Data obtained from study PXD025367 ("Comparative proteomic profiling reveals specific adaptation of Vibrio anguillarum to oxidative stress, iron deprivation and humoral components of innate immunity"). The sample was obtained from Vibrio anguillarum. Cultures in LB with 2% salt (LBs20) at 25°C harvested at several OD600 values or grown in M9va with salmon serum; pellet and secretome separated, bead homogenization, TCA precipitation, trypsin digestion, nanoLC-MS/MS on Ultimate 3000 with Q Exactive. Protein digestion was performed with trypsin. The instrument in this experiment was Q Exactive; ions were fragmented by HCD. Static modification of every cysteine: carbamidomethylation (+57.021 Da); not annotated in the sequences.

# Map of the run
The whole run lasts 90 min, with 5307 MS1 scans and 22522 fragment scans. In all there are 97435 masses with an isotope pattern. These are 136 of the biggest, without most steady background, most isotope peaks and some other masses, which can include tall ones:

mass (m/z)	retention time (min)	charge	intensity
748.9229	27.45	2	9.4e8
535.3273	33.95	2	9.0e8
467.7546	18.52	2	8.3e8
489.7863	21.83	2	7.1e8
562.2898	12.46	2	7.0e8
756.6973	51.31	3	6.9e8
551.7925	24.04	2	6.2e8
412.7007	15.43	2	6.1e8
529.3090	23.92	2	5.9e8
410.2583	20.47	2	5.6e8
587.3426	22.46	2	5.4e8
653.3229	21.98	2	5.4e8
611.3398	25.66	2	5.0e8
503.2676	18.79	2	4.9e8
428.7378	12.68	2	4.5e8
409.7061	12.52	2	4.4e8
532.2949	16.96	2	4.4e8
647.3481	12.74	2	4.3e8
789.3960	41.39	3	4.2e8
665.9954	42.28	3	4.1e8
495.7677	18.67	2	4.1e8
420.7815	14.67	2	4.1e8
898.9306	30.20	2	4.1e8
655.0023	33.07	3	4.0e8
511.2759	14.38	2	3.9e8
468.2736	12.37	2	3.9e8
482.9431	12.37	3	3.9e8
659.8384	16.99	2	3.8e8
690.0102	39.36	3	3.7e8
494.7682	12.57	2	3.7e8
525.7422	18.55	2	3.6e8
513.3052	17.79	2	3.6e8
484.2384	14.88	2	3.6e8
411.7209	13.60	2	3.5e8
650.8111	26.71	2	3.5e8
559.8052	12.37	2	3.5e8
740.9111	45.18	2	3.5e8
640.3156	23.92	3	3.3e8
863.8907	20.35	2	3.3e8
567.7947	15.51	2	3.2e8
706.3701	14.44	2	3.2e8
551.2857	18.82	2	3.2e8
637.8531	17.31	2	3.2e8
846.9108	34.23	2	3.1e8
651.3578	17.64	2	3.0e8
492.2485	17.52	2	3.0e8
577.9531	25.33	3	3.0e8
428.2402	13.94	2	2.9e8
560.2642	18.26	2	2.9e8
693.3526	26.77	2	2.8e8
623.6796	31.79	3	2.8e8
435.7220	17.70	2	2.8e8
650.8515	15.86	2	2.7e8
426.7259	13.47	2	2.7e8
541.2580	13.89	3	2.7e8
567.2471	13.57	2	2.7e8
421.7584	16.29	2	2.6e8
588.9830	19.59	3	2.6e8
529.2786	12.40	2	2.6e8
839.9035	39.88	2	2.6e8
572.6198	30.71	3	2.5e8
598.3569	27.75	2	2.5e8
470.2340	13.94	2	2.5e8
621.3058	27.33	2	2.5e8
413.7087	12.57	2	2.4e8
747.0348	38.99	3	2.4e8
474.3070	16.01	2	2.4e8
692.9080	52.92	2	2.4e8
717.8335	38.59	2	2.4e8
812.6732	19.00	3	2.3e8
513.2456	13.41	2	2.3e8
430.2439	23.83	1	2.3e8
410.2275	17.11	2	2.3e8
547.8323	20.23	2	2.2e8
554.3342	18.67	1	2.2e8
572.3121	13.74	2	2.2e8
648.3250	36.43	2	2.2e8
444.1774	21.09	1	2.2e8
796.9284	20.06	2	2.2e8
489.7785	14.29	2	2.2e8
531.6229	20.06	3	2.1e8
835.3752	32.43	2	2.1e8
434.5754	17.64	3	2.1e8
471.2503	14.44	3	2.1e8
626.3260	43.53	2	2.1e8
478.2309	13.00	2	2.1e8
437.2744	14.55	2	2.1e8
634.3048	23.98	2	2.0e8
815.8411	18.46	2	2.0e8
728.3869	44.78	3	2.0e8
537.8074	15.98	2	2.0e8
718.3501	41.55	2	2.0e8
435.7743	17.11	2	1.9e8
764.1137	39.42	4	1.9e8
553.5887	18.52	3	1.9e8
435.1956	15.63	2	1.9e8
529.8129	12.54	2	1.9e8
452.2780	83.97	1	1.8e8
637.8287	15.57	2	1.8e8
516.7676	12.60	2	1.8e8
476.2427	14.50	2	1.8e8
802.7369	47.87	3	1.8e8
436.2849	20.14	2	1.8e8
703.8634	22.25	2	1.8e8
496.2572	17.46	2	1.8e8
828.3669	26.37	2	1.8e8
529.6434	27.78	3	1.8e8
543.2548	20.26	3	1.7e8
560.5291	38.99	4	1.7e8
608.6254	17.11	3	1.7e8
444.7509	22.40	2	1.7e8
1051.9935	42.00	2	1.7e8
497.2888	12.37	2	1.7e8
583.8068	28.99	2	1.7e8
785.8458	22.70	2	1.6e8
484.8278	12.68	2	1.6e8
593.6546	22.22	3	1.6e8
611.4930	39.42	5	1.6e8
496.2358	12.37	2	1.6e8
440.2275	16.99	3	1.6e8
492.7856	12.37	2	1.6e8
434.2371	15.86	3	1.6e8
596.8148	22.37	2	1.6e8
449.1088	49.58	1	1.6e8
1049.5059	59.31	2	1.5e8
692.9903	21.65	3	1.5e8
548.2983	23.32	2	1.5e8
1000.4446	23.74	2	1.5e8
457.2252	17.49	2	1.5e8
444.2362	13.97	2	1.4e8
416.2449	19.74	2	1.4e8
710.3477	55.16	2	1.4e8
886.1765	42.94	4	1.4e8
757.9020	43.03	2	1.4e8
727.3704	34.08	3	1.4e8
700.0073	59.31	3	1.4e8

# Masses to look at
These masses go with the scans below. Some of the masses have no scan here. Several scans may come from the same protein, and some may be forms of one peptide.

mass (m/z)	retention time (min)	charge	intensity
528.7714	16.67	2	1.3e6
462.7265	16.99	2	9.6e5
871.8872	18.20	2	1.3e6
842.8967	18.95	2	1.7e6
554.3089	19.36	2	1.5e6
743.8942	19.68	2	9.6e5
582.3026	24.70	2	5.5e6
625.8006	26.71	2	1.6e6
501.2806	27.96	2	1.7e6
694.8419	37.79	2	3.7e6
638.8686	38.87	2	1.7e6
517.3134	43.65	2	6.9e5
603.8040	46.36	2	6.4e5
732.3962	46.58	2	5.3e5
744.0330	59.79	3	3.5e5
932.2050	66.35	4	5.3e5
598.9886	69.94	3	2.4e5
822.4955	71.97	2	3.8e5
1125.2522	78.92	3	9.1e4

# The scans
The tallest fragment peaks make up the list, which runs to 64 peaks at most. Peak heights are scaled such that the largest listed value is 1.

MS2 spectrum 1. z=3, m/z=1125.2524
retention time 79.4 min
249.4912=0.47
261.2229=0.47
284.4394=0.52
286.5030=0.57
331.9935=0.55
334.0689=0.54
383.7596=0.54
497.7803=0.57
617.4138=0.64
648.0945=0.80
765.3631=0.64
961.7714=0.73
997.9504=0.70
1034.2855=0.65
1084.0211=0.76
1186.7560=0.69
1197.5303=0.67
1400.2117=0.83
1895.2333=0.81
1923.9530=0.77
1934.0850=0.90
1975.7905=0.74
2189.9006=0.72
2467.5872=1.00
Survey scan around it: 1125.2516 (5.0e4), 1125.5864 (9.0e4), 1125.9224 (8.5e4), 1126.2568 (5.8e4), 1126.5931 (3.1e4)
Fragment matches: no ion series assigned
Peptide call: no reliable match

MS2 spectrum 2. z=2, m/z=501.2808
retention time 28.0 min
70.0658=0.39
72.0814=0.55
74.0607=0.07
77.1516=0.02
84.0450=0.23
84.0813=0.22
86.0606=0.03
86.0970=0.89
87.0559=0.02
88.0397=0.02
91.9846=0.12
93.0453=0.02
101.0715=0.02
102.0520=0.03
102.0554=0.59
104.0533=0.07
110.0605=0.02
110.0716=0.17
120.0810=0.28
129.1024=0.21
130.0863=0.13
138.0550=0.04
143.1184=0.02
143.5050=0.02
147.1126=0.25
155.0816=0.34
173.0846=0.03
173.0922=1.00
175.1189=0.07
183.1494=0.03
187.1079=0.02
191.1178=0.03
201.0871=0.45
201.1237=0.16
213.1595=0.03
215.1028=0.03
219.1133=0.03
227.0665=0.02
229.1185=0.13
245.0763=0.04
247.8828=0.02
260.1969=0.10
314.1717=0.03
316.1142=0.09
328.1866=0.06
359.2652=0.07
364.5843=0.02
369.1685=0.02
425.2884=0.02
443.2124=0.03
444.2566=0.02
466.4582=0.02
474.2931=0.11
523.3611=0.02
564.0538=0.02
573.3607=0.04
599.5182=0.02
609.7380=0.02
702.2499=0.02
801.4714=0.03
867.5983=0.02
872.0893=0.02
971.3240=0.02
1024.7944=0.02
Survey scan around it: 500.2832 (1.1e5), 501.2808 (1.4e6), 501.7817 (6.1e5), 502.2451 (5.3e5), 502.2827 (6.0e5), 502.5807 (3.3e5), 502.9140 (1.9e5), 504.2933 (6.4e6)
Fragment matches: y1 at 147.1126, y2 at 260.1969, y3 at 359.2652, y4 at 474.2931, y5 at 573.3607, y7 at 801.4714, b2 at 201.0871, b3 at 316.1142, y1-H2O at 129.1024, y1-NH3 at 130.0863, a2 at 173.0922, int. VD-CO at 187.1079, int. DL-CO at 201.1237, int. LV at 213.1595, int. VD at 215.1028, int. ED-H2O at 227.0665, int. DL at 229.1185, int. ED at 245.0763, int. VDV at 314.1717, int. DLV at 328.1866, int. DLVD at 443.2124, imm V at 72.0814, imm E-H2O at 84.0450, imm K-NH3 at 84.0813, imm L/I at 86.0970, imm D at 88.0397, imm E at 102.0554
Peptide call: AEDLVDVLK (99%)
Protein: Type II secretion system protein GspD (gspD, A0AAW4AHH7)

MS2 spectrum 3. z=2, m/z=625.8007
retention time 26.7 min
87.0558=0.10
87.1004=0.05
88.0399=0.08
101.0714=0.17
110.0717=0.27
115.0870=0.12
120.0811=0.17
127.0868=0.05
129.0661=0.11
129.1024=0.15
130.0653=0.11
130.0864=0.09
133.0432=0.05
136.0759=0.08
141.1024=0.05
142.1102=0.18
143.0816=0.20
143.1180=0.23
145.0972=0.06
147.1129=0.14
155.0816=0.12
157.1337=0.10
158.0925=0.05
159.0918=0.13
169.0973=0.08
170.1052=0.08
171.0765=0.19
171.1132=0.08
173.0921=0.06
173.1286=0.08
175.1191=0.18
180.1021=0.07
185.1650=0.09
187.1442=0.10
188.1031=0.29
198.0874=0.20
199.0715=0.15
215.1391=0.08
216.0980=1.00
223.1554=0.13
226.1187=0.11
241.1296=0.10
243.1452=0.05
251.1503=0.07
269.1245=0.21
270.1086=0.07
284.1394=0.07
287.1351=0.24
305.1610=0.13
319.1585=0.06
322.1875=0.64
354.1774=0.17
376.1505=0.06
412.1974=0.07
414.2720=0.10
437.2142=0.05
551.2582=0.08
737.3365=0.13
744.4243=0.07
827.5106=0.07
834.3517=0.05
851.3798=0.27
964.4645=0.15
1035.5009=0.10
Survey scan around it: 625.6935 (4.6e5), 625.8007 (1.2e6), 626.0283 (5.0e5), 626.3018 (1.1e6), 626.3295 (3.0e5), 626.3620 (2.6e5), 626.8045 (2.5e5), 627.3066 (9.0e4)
Fragment matches: y1 at 175.1191, y2 at 322.1875, y3 at 437.2142, y4 at 551.2582, y5 at 737.3365, y6 at 851.3798, y7 at 964.4645, y8 at 1035.5009, b2 at 216.0980, b3 at 287.1351, y1-NH3 at 158.0925, y2-NH3 at 305.1610, y6-NH3 at 834.3517, b2-H2O at 198.0874, b2-NH3 at 199.0715, b3-H2O at 269.1245, b3-NH3 at 270.1086, a1 at 87.0558, a2 at 188.1031, int. TA-CO at 145.0972, int. TA-H2O at 155.0816, int. TA at 173.0921, imm D at 88.0399, imm F at 120.0811, imm W at 159.0918
Peptide call: NTAINWNDFR (99%)
Protein: Large ribosomal subunit assembly factor BipA (typA, A0A191W0T4)

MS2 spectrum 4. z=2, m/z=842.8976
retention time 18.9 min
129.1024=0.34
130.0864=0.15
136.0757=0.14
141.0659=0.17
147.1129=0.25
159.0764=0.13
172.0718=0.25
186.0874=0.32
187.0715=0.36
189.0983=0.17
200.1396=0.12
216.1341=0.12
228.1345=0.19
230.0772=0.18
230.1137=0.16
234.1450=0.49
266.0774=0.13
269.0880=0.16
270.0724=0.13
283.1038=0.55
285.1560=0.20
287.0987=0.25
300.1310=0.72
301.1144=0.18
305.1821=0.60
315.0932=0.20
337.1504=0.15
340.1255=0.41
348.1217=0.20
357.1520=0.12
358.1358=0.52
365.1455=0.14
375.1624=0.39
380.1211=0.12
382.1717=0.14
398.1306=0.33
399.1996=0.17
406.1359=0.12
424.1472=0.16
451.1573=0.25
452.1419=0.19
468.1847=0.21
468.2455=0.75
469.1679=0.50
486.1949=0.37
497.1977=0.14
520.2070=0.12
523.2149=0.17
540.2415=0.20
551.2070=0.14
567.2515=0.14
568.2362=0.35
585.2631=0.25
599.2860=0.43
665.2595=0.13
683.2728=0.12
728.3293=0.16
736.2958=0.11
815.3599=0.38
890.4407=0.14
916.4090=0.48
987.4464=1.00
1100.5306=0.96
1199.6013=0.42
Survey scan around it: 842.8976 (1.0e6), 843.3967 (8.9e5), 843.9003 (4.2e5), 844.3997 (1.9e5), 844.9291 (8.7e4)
Fragment matches: y1 at 147.1129, y2 at 234.1450, y3 at 305.1821, y4 at 468.2455, y5 at 599.2860, y6 at 728.3293, y7 at 815.3599, y8 at 916.4090, y9 at 987.4464, y10 at 1100.5306, y11 at 1199.6013, b2 at 187.0715, b3 at 301.1144, b4 at 358.1358, b5 at 486.1949, b6 at 585.2631, y1-H2O at 129.1024, y1-NH3 at 130.0864, y2-H2O at 216.1341, b3-H2O at 283.1038, b4-H2O at 340.1255, b5-H2O at 468.1847, b5-NH3 at 469.1679, b6-H2O at 567.2515, b6-NH3 at 568.2362, a2 at 159.0764, int. NG at 172.0718, int. GQ at 186.0874, int. QV-CO at 200.1396, int. QV at 228.1345, int. DN at 230.0772, int. GQV at 285.1560, int. DNG at 287.0987, int. NGQ at 300.1310, int. SEM at 348.1217, int. NGQV at 399.1996, imm Y at 136.0757
Peptide call: ADNGQVIATSEMYASK (99%)
Protein: DUF1508 domain-containing protein (EAY07_14525, A0A241NDX7)

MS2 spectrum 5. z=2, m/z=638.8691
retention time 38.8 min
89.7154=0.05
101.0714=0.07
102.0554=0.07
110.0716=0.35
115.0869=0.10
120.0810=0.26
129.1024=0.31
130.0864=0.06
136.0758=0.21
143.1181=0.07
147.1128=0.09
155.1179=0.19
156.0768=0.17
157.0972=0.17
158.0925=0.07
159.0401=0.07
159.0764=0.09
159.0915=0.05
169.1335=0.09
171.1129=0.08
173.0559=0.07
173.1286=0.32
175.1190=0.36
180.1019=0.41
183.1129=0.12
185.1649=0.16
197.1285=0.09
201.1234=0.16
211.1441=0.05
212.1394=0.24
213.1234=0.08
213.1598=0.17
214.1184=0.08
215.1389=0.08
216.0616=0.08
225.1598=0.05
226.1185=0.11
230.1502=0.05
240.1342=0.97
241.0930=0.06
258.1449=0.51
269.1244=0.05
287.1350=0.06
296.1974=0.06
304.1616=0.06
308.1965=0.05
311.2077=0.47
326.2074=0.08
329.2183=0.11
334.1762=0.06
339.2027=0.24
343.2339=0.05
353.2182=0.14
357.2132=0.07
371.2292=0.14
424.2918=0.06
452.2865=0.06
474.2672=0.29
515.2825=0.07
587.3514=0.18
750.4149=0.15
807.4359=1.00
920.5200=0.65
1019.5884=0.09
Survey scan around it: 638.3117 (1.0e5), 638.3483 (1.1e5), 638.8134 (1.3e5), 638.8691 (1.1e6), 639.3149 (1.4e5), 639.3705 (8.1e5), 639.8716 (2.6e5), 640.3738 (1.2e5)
Fragment matches: y1 at 175.1190, y2 at 304.1616, y4 at 474.2672, y5 at 587.3514, y6 at 750.4149, y7 at 807.4359, y8 at 920.5200, y9 at 1019.5884, b2 at 157.0972, b3 at 258.1449, b4 at 357.2132, y1-NH3 at 158.0925, y2-NH3 at 287.1350, b3-H2O at 240.1342, b4-H2O at 339.2027, b5-H2O at 452.2865, a2 at 129.1024, a3 at 230.1502, a4 at 329.2183, int. LG-CO at 143.1181, int. GT at 159.0764, int. LG at 171.1129, int. TV-CO at 173.1286, int. TV-H2O at 183.1129, int. VL-CO at 185.1649, int. TV at 201.1234, int. VL at 213.1598, int. LGY at 334.1762, int. GTVL at 371.2292, imm E at 102.0554, imm Y at 136.0758
Peptide call: VGTVLGYLGLER (99%)
Protein: Large ribosomal subunit assembly factor BipA (typA, A0A191W0T4)

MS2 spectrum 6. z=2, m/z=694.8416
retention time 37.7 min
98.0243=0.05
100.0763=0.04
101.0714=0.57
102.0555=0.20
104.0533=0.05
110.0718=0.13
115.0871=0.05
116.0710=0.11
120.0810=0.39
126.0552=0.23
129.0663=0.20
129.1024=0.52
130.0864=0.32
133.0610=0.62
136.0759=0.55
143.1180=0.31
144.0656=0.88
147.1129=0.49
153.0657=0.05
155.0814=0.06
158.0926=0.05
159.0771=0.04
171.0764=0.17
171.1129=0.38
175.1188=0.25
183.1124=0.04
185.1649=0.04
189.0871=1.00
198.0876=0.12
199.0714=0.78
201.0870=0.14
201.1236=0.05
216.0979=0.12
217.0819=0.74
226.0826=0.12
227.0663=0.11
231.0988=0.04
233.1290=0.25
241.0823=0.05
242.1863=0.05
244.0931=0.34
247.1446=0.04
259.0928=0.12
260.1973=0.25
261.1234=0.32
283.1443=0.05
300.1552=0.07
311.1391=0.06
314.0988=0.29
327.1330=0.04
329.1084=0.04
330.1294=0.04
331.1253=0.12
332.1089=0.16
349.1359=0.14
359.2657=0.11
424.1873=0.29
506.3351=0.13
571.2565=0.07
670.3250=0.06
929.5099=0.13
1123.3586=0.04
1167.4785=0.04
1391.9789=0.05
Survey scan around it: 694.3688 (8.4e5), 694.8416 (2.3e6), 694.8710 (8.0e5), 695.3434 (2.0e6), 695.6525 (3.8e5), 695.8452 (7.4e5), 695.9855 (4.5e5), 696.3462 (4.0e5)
Fragment matches: y1 at 147.1129, y2 at 260.1973, y3 at 359.2657, y4 at 506.3351, y7 at 929.5099, b2 at 217.0819, b3 at 332.1089, y1-H2O at 129.1024, y1-NH3 at 130.0864, y2-H2O at 242.1863, b2-H2O at 199.0714, b3-H2O at 314.0988, a2 at 189.0871, int. PYY at 424.1873, int. PYYF at 571.2565, int. PYYFV at 670.3250, imm Q at 101.0714, imm F at 120.0810, imm Y at 136.0759
Peptide call: DTDQPYYFVLK (98%)
Protein: DUF1508 domain-containing protein (EAY07_14525, A0A241NDX7)

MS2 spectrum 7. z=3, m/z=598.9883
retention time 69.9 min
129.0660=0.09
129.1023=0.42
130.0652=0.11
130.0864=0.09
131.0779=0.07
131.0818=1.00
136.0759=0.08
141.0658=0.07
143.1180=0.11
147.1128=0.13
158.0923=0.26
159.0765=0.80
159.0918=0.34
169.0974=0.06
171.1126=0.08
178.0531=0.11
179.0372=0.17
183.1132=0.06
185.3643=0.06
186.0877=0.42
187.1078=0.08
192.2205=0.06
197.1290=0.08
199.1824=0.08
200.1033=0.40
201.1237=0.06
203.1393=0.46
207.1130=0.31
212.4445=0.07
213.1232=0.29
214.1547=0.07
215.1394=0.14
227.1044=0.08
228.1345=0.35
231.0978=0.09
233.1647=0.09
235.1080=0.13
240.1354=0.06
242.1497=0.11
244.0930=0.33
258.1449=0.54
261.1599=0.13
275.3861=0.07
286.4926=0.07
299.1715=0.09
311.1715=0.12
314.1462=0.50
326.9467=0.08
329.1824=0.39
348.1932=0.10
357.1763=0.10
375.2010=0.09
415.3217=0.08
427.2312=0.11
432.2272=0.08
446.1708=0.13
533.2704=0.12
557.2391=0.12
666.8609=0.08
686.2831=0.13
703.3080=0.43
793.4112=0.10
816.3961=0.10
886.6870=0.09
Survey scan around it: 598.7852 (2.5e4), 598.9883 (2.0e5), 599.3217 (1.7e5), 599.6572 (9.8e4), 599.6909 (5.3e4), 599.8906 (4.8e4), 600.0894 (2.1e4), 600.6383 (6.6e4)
Fragment matches: no ion series assigned
Peptide call: no reliable match

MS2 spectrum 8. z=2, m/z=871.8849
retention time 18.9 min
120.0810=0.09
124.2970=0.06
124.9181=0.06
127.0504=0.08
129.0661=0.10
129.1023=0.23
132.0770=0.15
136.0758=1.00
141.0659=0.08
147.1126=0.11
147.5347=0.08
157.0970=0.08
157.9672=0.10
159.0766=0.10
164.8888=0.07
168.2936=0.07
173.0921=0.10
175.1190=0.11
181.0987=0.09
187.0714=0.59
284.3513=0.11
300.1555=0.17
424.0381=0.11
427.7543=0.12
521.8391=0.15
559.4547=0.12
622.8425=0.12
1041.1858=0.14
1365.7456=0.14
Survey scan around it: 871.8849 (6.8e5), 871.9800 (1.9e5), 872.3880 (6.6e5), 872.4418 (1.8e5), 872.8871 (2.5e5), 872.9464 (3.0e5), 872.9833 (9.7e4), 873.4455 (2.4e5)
Fragment matches: no ion series assigned
Peptide call: none found

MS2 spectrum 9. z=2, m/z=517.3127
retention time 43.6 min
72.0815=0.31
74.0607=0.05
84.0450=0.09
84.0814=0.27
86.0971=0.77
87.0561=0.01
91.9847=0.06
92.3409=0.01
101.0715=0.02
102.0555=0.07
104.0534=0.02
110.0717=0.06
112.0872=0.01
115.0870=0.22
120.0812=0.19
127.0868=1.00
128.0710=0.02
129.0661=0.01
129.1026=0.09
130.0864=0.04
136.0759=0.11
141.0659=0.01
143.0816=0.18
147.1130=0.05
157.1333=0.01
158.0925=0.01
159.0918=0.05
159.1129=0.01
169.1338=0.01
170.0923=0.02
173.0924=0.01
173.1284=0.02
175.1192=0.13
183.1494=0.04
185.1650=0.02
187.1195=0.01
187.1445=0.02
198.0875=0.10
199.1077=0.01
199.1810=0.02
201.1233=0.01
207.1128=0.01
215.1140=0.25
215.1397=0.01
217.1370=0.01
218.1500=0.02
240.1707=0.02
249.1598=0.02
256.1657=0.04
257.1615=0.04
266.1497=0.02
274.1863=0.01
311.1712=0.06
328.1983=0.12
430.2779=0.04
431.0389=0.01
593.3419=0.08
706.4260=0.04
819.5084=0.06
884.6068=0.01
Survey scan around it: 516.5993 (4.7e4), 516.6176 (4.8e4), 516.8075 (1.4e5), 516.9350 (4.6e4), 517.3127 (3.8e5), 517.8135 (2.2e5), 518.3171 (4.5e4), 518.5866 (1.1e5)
Fragment matches: no ion series assigned
Peptide call: no peptide assigned

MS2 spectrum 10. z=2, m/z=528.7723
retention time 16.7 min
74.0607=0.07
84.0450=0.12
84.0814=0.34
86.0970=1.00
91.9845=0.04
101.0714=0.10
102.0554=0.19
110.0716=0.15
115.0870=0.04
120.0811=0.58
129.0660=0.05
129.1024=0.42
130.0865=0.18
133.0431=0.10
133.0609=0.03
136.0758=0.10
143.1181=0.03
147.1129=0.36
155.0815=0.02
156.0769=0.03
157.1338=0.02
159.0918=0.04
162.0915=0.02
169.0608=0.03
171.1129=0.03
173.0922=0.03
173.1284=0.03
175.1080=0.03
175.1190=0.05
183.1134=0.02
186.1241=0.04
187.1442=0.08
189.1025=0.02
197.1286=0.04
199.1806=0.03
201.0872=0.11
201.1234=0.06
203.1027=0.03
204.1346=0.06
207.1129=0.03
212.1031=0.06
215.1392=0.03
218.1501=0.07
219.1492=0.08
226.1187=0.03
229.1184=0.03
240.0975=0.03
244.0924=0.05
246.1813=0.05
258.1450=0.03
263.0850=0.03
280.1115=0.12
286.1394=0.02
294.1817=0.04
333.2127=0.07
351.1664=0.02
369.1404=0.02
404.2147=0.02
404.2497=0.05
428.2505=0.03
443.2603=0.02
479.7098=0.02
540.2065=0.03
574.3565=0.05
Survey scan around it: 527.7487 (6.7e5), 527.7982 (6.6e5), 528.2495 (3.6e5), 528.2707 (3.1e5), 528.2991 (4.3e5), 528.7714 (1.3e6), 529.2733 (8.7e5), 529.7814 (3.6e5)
Fragment matches: y1 at 147.1129, y2 at 246.1813, y3 at 333.2127, y4 at 404.2497, y6 at 574.3565, b2 at 169.0608, b3 at 240.0975, b4 at 369.1404, b6 at 540.2065, y1-H2O at 129.1024, y1-NH3 at 130.0865, a1 at 84.0450, a3 at 212.1031, int. ASV at 258.1450, imm K-NH3 at 84.0814, imm L/I at 86.0970, imm Q at 101.0714, imm E at 102.0554
Peptide call: [-17.0265]-QGAENGIASVK (99%)
Protein: DUF1508 domain-containing protein (EAY07_14525, A0A241NDX7)

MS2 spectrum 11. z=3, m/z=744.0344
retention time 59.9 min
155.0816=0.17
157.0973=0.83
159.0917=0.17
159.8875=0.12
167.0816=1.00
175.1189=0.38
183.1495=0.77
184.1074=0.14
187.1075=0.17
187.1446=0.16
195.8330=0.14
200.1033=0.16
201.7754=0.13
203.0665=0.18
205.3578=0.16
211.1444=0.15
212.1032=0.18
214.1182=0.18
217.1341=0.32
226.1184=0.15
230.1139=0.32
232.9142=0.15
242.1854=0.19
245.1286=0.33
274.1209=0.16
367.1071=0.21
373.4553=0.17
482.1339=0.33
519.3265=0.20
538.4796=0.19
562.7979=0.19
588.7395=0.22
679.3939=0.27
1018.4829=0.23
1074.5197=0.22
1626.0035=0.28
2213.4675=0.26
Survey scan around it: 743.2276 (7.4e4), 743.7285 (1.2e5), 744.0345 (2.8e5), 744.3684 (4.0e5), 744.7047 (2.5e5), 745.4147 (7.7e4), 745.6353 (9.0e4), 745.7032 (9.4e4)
Fragment matches: no ion series assigned
Peptide call: no confident match

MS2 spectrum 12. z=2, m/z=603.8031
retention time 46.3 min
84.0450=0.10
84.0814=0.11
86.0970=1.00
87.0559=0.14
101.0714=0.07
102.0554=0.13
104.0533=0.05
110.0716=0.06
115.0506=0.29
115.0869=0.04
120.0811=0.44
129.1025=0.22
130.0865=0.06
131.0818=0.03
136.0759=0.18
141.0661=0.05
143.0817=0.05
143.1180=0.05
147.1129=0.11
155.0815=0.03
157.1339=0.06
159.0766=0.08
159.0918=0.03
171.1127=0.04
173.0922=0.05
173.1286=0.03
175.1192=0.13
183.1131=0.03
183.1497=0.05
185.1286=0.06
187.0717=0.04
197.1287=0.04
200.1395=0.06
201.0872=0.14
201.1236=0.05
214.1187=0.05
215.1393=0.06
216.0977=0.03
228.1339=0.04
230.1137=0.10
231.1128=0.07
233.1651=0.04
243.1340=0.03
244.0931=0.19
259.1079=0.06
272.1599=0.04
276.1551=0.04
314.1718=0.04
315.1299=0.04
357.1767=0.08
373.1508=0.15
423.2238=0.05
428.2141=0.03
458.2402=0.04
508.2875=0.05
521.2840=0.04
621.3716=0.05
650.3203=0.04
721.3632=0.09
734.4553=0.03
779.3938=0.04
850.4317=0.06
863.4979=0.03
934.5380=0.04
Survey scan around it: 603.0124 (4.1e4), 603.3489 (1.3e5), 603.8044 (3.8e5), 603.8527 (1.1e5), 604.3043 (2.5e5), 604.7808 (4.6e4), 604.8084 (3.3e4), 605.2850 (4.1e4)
Fragment matches: y1 at 147.1129, y2 at 276.1551, y3 at 423.2238, y6 at 779.3938, y7 at 850.4317, b1 at 115.0506, b2 at 244.0931, b3 at 357.1767, b4 at 428.2141, y1-H2O at 129.1025, y1-NH3 at 130.0865, a1 at 87.0559, a2 at 216.0977, int. LA-CO at 157.1339, int. AE-CO at 173.0922, int. LA at 185.1286, int. NL-CO at 200.1395, int. AE at 201.0872, int. EL-CO at 215.1393, int. NL at 228.1339, int. EL at 243.1340, int. ELA at 314.1718, int. AEN at 315.1299, imm E-H2O at 84.0450, imm K-NH3 at 84.0814, imm L/I at 86.0970, imm E at 102.0554, imm F at 120.0811
Peptide call: [+43.0058]-AELAENLFEK (85%)
Protein: Integration host factor subunit alpha (ihfA, A0A191W4G3)

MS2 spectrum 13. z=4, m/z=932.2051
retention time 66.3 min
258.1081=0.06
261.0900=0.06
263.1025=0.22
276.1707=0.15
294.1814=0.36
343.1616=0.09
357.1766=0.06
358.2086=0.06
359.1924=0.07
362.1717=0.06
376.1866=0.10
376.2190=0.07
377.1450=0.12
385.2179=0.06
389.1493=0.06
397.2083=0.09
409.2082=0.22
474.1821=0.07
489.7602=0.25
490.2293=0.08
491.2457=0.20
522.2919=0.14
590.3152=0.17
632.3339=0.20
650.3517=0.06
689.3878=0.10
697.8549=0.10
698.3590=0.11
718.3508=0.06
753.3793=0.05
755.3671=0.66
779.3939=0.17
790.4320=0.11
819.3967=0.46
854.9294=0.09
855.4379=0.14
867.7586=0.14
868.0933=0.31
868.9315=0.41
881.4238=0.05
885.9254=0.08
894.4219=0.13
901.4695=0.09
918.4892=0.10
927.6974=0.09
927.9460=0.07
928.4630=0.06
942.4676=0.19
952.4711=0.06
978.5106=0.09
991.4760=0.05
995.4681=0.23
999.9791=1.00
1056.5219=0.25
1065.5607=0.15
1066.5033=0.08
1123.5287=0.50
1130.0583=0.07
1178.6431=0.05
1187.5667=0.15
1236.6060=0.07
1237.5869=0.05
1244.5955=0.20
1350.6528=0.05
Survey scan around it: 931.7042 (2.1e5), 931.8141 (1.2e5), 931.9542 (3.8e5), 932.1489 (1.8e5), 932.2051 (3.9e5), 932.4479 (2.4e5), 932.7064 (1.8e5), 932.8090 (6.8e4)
Fragment matches: y2 at 294.1814, y3 at 409.2082, y4 at 522.2919, y5 at 650.3517, y6 at 779.3939, y7 at 894.4219, y8 at 995.4681, y9 at 1066.5033, y10 at 1123.5287, y11 at 1236.6060, y12 at 1350.6528, b3 at 385.2179, b9 at 978.5106, b9 2+ at 489.7602, b11 2+ at 632.3339, b12 2+ at 697.8549, b13 2+ at 755.3671, b14 2+ at 819.3967, b15 2+ at 868.9315, b16 2+ at 942.4676, b17 2+ at 999.9791, b18 2+ at 1056.5219, b19 2+ at 1130.0583, b20 2+ at 1187.5667, b21 2+ at 1244.5955, b22 3+ at 867.7586, y2-H2O at 276.1707, int. EQ at 258.1081, int. FD at 263.1025, int. DQV at 343.1616, int. QLD at 357.1766, int. VFD at 362.1717, int. FDL at 376.1866, int. FDN at 377.1450, int. TDEQ at 474.1821, int. DQVF at 490.2293, b12 2+ iso1 at 698.3590, b22 3+ iso1 at 868.0933
Peptide call: IDRPGARPDWVMDQVFDLFDNLGATDEQLDFK as its M+2 isotope (99%)
Protein: Large ribosomal subunit assembly factor BipA (typA, A0A191W0T4)

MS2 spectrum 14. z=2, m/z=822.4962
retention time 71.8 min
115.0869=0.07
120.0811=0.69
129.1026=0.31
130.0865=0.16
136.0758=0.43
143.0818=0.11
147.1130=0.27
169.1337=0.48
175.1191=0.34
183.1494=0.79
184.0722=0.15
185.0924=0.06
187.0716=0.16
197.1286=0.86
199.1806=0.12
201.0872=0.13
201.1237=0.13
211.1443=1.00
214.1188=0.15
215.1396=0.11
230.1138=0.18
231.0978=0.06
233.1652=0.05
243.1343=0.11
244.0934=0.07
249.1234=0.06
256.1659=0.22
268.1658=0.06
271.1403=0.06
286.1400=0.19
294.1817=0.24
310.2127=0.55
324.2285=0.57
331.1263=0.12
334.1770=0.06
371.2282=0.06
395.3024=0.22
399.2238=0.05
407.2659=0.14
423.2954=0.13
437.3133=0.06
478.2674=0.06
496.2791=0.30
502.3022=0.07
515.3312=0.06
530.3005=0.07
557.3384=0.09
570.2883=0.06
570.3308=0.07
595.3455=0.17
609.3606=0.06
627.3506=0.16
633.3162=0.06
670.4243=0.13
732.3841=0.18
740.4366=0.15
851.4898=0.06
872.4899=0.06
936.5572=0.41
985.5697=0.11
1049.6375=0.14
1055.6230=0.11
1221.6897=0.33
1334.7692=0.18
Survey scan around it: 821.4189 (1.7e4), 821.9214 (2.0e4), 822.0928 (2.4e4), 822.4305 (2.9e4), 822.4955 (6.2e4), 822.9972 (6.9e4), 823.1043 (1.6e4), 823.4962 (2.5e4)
Fragment matches: y1 at 147.1130, y2 at 294.1817, y3 at 407.2659, y4 at 570.3308, y5 at 627.3506, y6 at 740.4366, y8 at 936.5572, y9 at 1049.6375, y11 at 1221.6897, y12 at 1334.7692, b2 at 197.1286, b3 at 310.2127, b4 at 423.2954, b6 at 595.3455, y1-H2O at 129.1026, y1-NH3 at 130.0865, a2 at 169.1337, a4 at 395.3024, int. PL-CO at 183.1494, int. PL at 211.1443, int. LGD at 286.1400, int. PLL at 324.2285, int. LGY at 334.1770, int. LLGD at 399.2238, int. PLLGD at 496.2791, int. PVLGY at 530.3005, int. PLLGDI at 609.3606, imm F at 120.0811, imm Y at 136.0758
Peptide call: VPLLGDIPVLGYLFK (99%)
Protein: Type II secretion system protein GspD (gspD, A0AAW4AHH7)

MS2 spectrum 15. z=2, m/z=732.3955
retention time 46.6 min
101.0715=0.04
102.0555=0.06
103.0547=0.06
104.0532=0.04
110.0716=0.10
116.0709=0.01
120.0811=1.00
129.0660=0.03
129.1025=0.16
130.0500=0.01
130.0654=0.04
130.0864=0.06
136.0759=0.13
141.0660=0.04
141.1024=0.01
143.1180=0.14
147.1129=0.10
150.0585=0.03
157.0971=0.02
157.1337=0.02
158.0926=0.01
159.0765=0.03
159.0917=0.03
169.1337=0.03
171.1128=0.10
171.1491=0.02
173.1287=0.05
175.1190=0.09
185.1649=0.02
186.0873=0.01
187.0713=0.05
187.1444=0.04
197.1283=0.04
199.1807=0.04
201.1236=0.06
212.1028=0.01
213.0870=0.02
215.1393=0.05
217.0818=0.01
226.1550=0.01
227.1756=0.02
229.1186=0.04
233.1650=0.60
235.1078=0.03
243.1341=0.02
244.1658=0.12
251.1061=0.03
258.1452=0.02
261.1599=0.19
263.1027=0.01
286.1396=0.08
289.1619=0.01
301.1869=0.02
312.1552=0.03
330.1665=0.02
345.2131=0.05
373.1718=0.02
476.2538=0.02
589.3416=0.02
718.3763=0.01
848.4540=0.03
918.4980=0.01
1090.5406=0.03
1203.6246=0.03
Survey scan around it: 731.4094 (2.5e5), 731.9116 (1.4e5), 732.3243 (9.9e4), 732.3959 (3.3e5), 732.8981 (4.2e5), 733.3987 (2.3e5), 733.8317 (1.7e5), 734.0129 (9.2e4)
Fragment matches: y1 at 147.1129, y2 at 244.1658, y3 at 345.2131, y4 at 476.2538, y5 at 589.3416, y6 at 718.3763, y8 at 918.4980, y10 at 1090.5406, y11 at 1203.6246, b2 at 261.1599, y1-H2O at 129.1025, y1-NH3 at 130.0864, y2-H2O at 226.1550, a2 at 233.1650, int. LG-CO at 143.1180, int. LG at 171.1128, int. SL-CO at 173.1287, int. IL-CO at 199.1807, int. SL at 201.1236, int. LE-CO at 215.1393, int. IL at 227.1756, int. LE at 243.1341, int. LGD at 286.1396, int. SLE-H2O at 312.1552, int. SLE at 330.1665, int. LGDS at 373.1718, imm E at 102.0555, imm M at 104.0532, imm F at 120.0811
Peptide call: FILGDSLELMTPK (99%)
Protein: tRNA hydroxylation protein P (EAY07_15720, A0AAW4AZ93)

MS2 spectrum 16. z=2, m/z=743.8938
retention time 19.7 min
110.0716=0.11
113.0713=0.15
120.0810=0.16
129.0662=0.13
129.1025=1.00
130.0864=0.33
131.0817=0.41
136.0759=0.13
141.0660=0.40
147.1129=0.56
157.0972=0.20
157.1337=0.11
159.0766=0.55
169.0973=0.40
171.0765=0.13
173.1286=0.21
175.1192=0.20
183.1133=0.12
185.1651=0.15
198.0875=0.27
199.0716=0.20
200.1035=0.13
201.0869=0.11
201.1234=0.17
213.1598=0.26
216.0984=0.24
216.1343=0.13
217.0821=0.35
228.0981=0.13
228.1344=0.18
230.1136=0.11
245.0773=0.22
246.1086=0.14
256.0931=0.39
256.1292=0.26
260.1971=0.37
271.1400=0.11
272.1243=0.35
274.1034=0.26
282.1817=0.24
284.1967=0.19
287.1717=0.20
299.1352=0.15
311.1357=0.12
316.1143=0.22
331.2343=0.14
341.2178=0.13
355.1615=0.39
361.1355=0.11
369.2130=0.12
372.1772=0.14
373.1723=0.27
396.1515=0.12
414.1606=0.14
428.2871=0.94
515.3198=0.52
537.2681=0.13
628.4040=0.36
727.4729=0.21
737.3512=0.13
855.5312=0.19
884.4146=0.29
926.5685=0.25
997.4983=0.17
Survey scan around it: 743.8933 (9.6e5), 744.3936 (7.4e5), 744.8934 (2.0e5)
Fragment matches: y1 at 147.1129, y2 at 260.1971, y3 at 331.2343, y4 at 428.2871, y5 at 515.3198, y6 at 628.4040, y7 at 727.4729, y8 at 855.5312, y9 at 926.5685, b2 at 159.0766, b3 at 216.0984, y1-H2O at 129.1025, y1-NH3 at 130.0864, b2-H2O at 141.0660, b3-H2O at 198.0875, b4-H2O at 299.1352, b5-H2O at 414.1606, a2 at 131.0817, int. SGT-H2O at 228.0981, int. SGT at 246.1086, int. GTD-H2O at 256.0931, int. SPA at 256.1292, int. GTD at 274.1034, int. PAI at 282.1817, int. DEA at 316.1143, int. QVL at 341.2178, int. SGTD at 361.1355, int. LSPA at 369.2130
Peptide call: ASGTDEAQVLSPAIK (99%)
Protein: Large ribosomal subunit assembly factor BipA (typA, A0A191W0T4)

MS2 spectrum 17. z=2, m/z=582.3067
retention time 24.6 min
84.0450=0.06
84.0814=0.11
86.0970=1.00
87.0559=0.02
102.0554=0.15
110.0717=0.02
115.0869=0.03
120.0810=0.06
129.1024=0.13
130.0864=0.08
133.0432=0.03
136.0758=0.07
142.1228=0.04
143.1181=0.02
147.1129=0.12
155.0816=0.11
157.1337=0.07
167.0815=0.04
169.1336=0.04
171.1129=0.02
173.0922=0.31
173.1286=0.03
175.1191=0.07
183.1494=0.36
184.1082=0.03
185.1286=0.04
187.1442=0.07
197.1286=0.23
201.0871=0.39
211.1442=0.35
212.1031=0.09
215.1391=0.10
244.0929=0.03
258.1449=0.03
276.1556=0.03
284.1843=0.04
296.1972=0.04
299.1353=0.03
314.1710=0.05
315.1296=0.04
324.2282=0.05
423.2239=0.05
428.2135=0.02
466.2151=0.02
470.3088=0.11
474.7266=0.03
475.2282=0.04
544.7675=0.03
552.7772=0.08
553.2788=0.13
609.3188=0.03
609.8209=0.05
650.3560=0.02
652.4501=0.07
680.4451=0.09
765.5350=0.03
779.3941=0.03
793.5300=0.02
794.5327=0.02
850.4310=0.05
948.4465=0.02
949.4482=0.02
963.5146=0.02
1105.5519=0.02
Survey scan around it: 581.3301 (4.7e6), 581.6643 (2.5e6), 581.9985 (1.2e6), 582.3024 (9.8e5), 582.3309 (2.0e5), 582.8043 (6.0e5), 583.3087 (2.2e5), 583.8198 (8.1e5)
Compared with scan 12, the neutral mass is about 42.99 Da lighter. The peaks in common include scan 12's y1, y2, y3, y6 and y7.
Fragment matches: y1 at 147.1129, y2 at 276.1556, y3 at 423.2239, y5 at 650.3560, y6 at 779.3941, y7 at 850.4310, y8 at 963.5146, b2 at 201.0871, b3 at 314.1710, y1-H2O at 129.1024, y1-NH3 at 130.0864, y2-H2O at 258.1449, a2 at 173.0922, int. AEN at 315.1296, int. LAEN at 428.2135, imm E-H2O at 84.0450, imm K-NH3 at 84.0814, imm L/I at 86.0970, imm N at 87.0559, imm E at 102.0554, imm F at 120.0810
Peptide call: AELAENLFEK (90%)
Protein: Integration host factor subunit alpha (ihfA, A0A191W4G3)

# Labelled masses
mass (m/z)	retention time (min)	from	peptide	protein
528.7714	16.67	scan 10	[-17.0265]-QGAENGIASVK	DUF1508 domain-containing protein (A0A241NDX7)
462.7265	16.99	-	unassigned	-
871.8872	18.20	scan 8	unassigned	-
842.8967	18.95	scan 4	ADNGQVIATSEMYASK	DUF1508 domain-containing protein (A0A241NDX7)
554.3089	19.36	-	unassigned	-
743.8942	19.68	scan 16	ASGTDEAQVLSPAIK	typA
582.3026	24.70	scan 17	AELAENLFEK	ihfA
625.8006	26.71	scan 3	NTAINWNDFR	typA
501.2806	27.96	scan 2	AEDLVDVLK	gspD
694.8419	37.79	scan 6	DTDQPYYFVLK	DUF1508 domain-containing protein (A0A241NDX7)
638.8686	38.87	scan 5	VGTVLGYLGLER	typA
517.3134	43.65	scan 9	unassigned	-
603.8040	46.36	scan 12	[+43.0058]-AELAENLFEK	ihfA
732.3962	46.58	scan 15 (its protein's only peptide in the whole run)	FILGDSLELMTPK	tRNA hydroxylation protein P (A0AAW4AZ93) (rests on one peptide)
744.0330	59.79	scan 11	unassigned	-
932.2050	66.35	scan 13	IDRPGARPDWVMDQVFDLFDNLGATDEQLDFK as its M+2 isotope	typA
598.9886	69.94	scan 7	unassigned	-
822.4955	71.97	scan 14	VPLLGDIPVLGYLFK	gspD
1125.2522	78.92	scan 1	unassigned	-

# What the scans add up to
- Scans 2 and 14: 2 peptides of Type II secretion system protein GspD (gspD, A0AAW4AHH7). These scans cover residues 276-284 and 579-593 of its 677 residues.
- Scans 3, 5, 13 and 16: 4 peptides of Large ribosomal subunit assembly factor BipA (typA, A0A191W0T4). These scans cover residues 64-73, 134-165, 255-266 and 552-566 of its 607 residues.
- Scans 4, 6 and 10: 3 peptides of DUF1508 domain-containing protein (EAY07_14525, A0A241NDX7). These scans cover residues 12-49 of its 60 residues.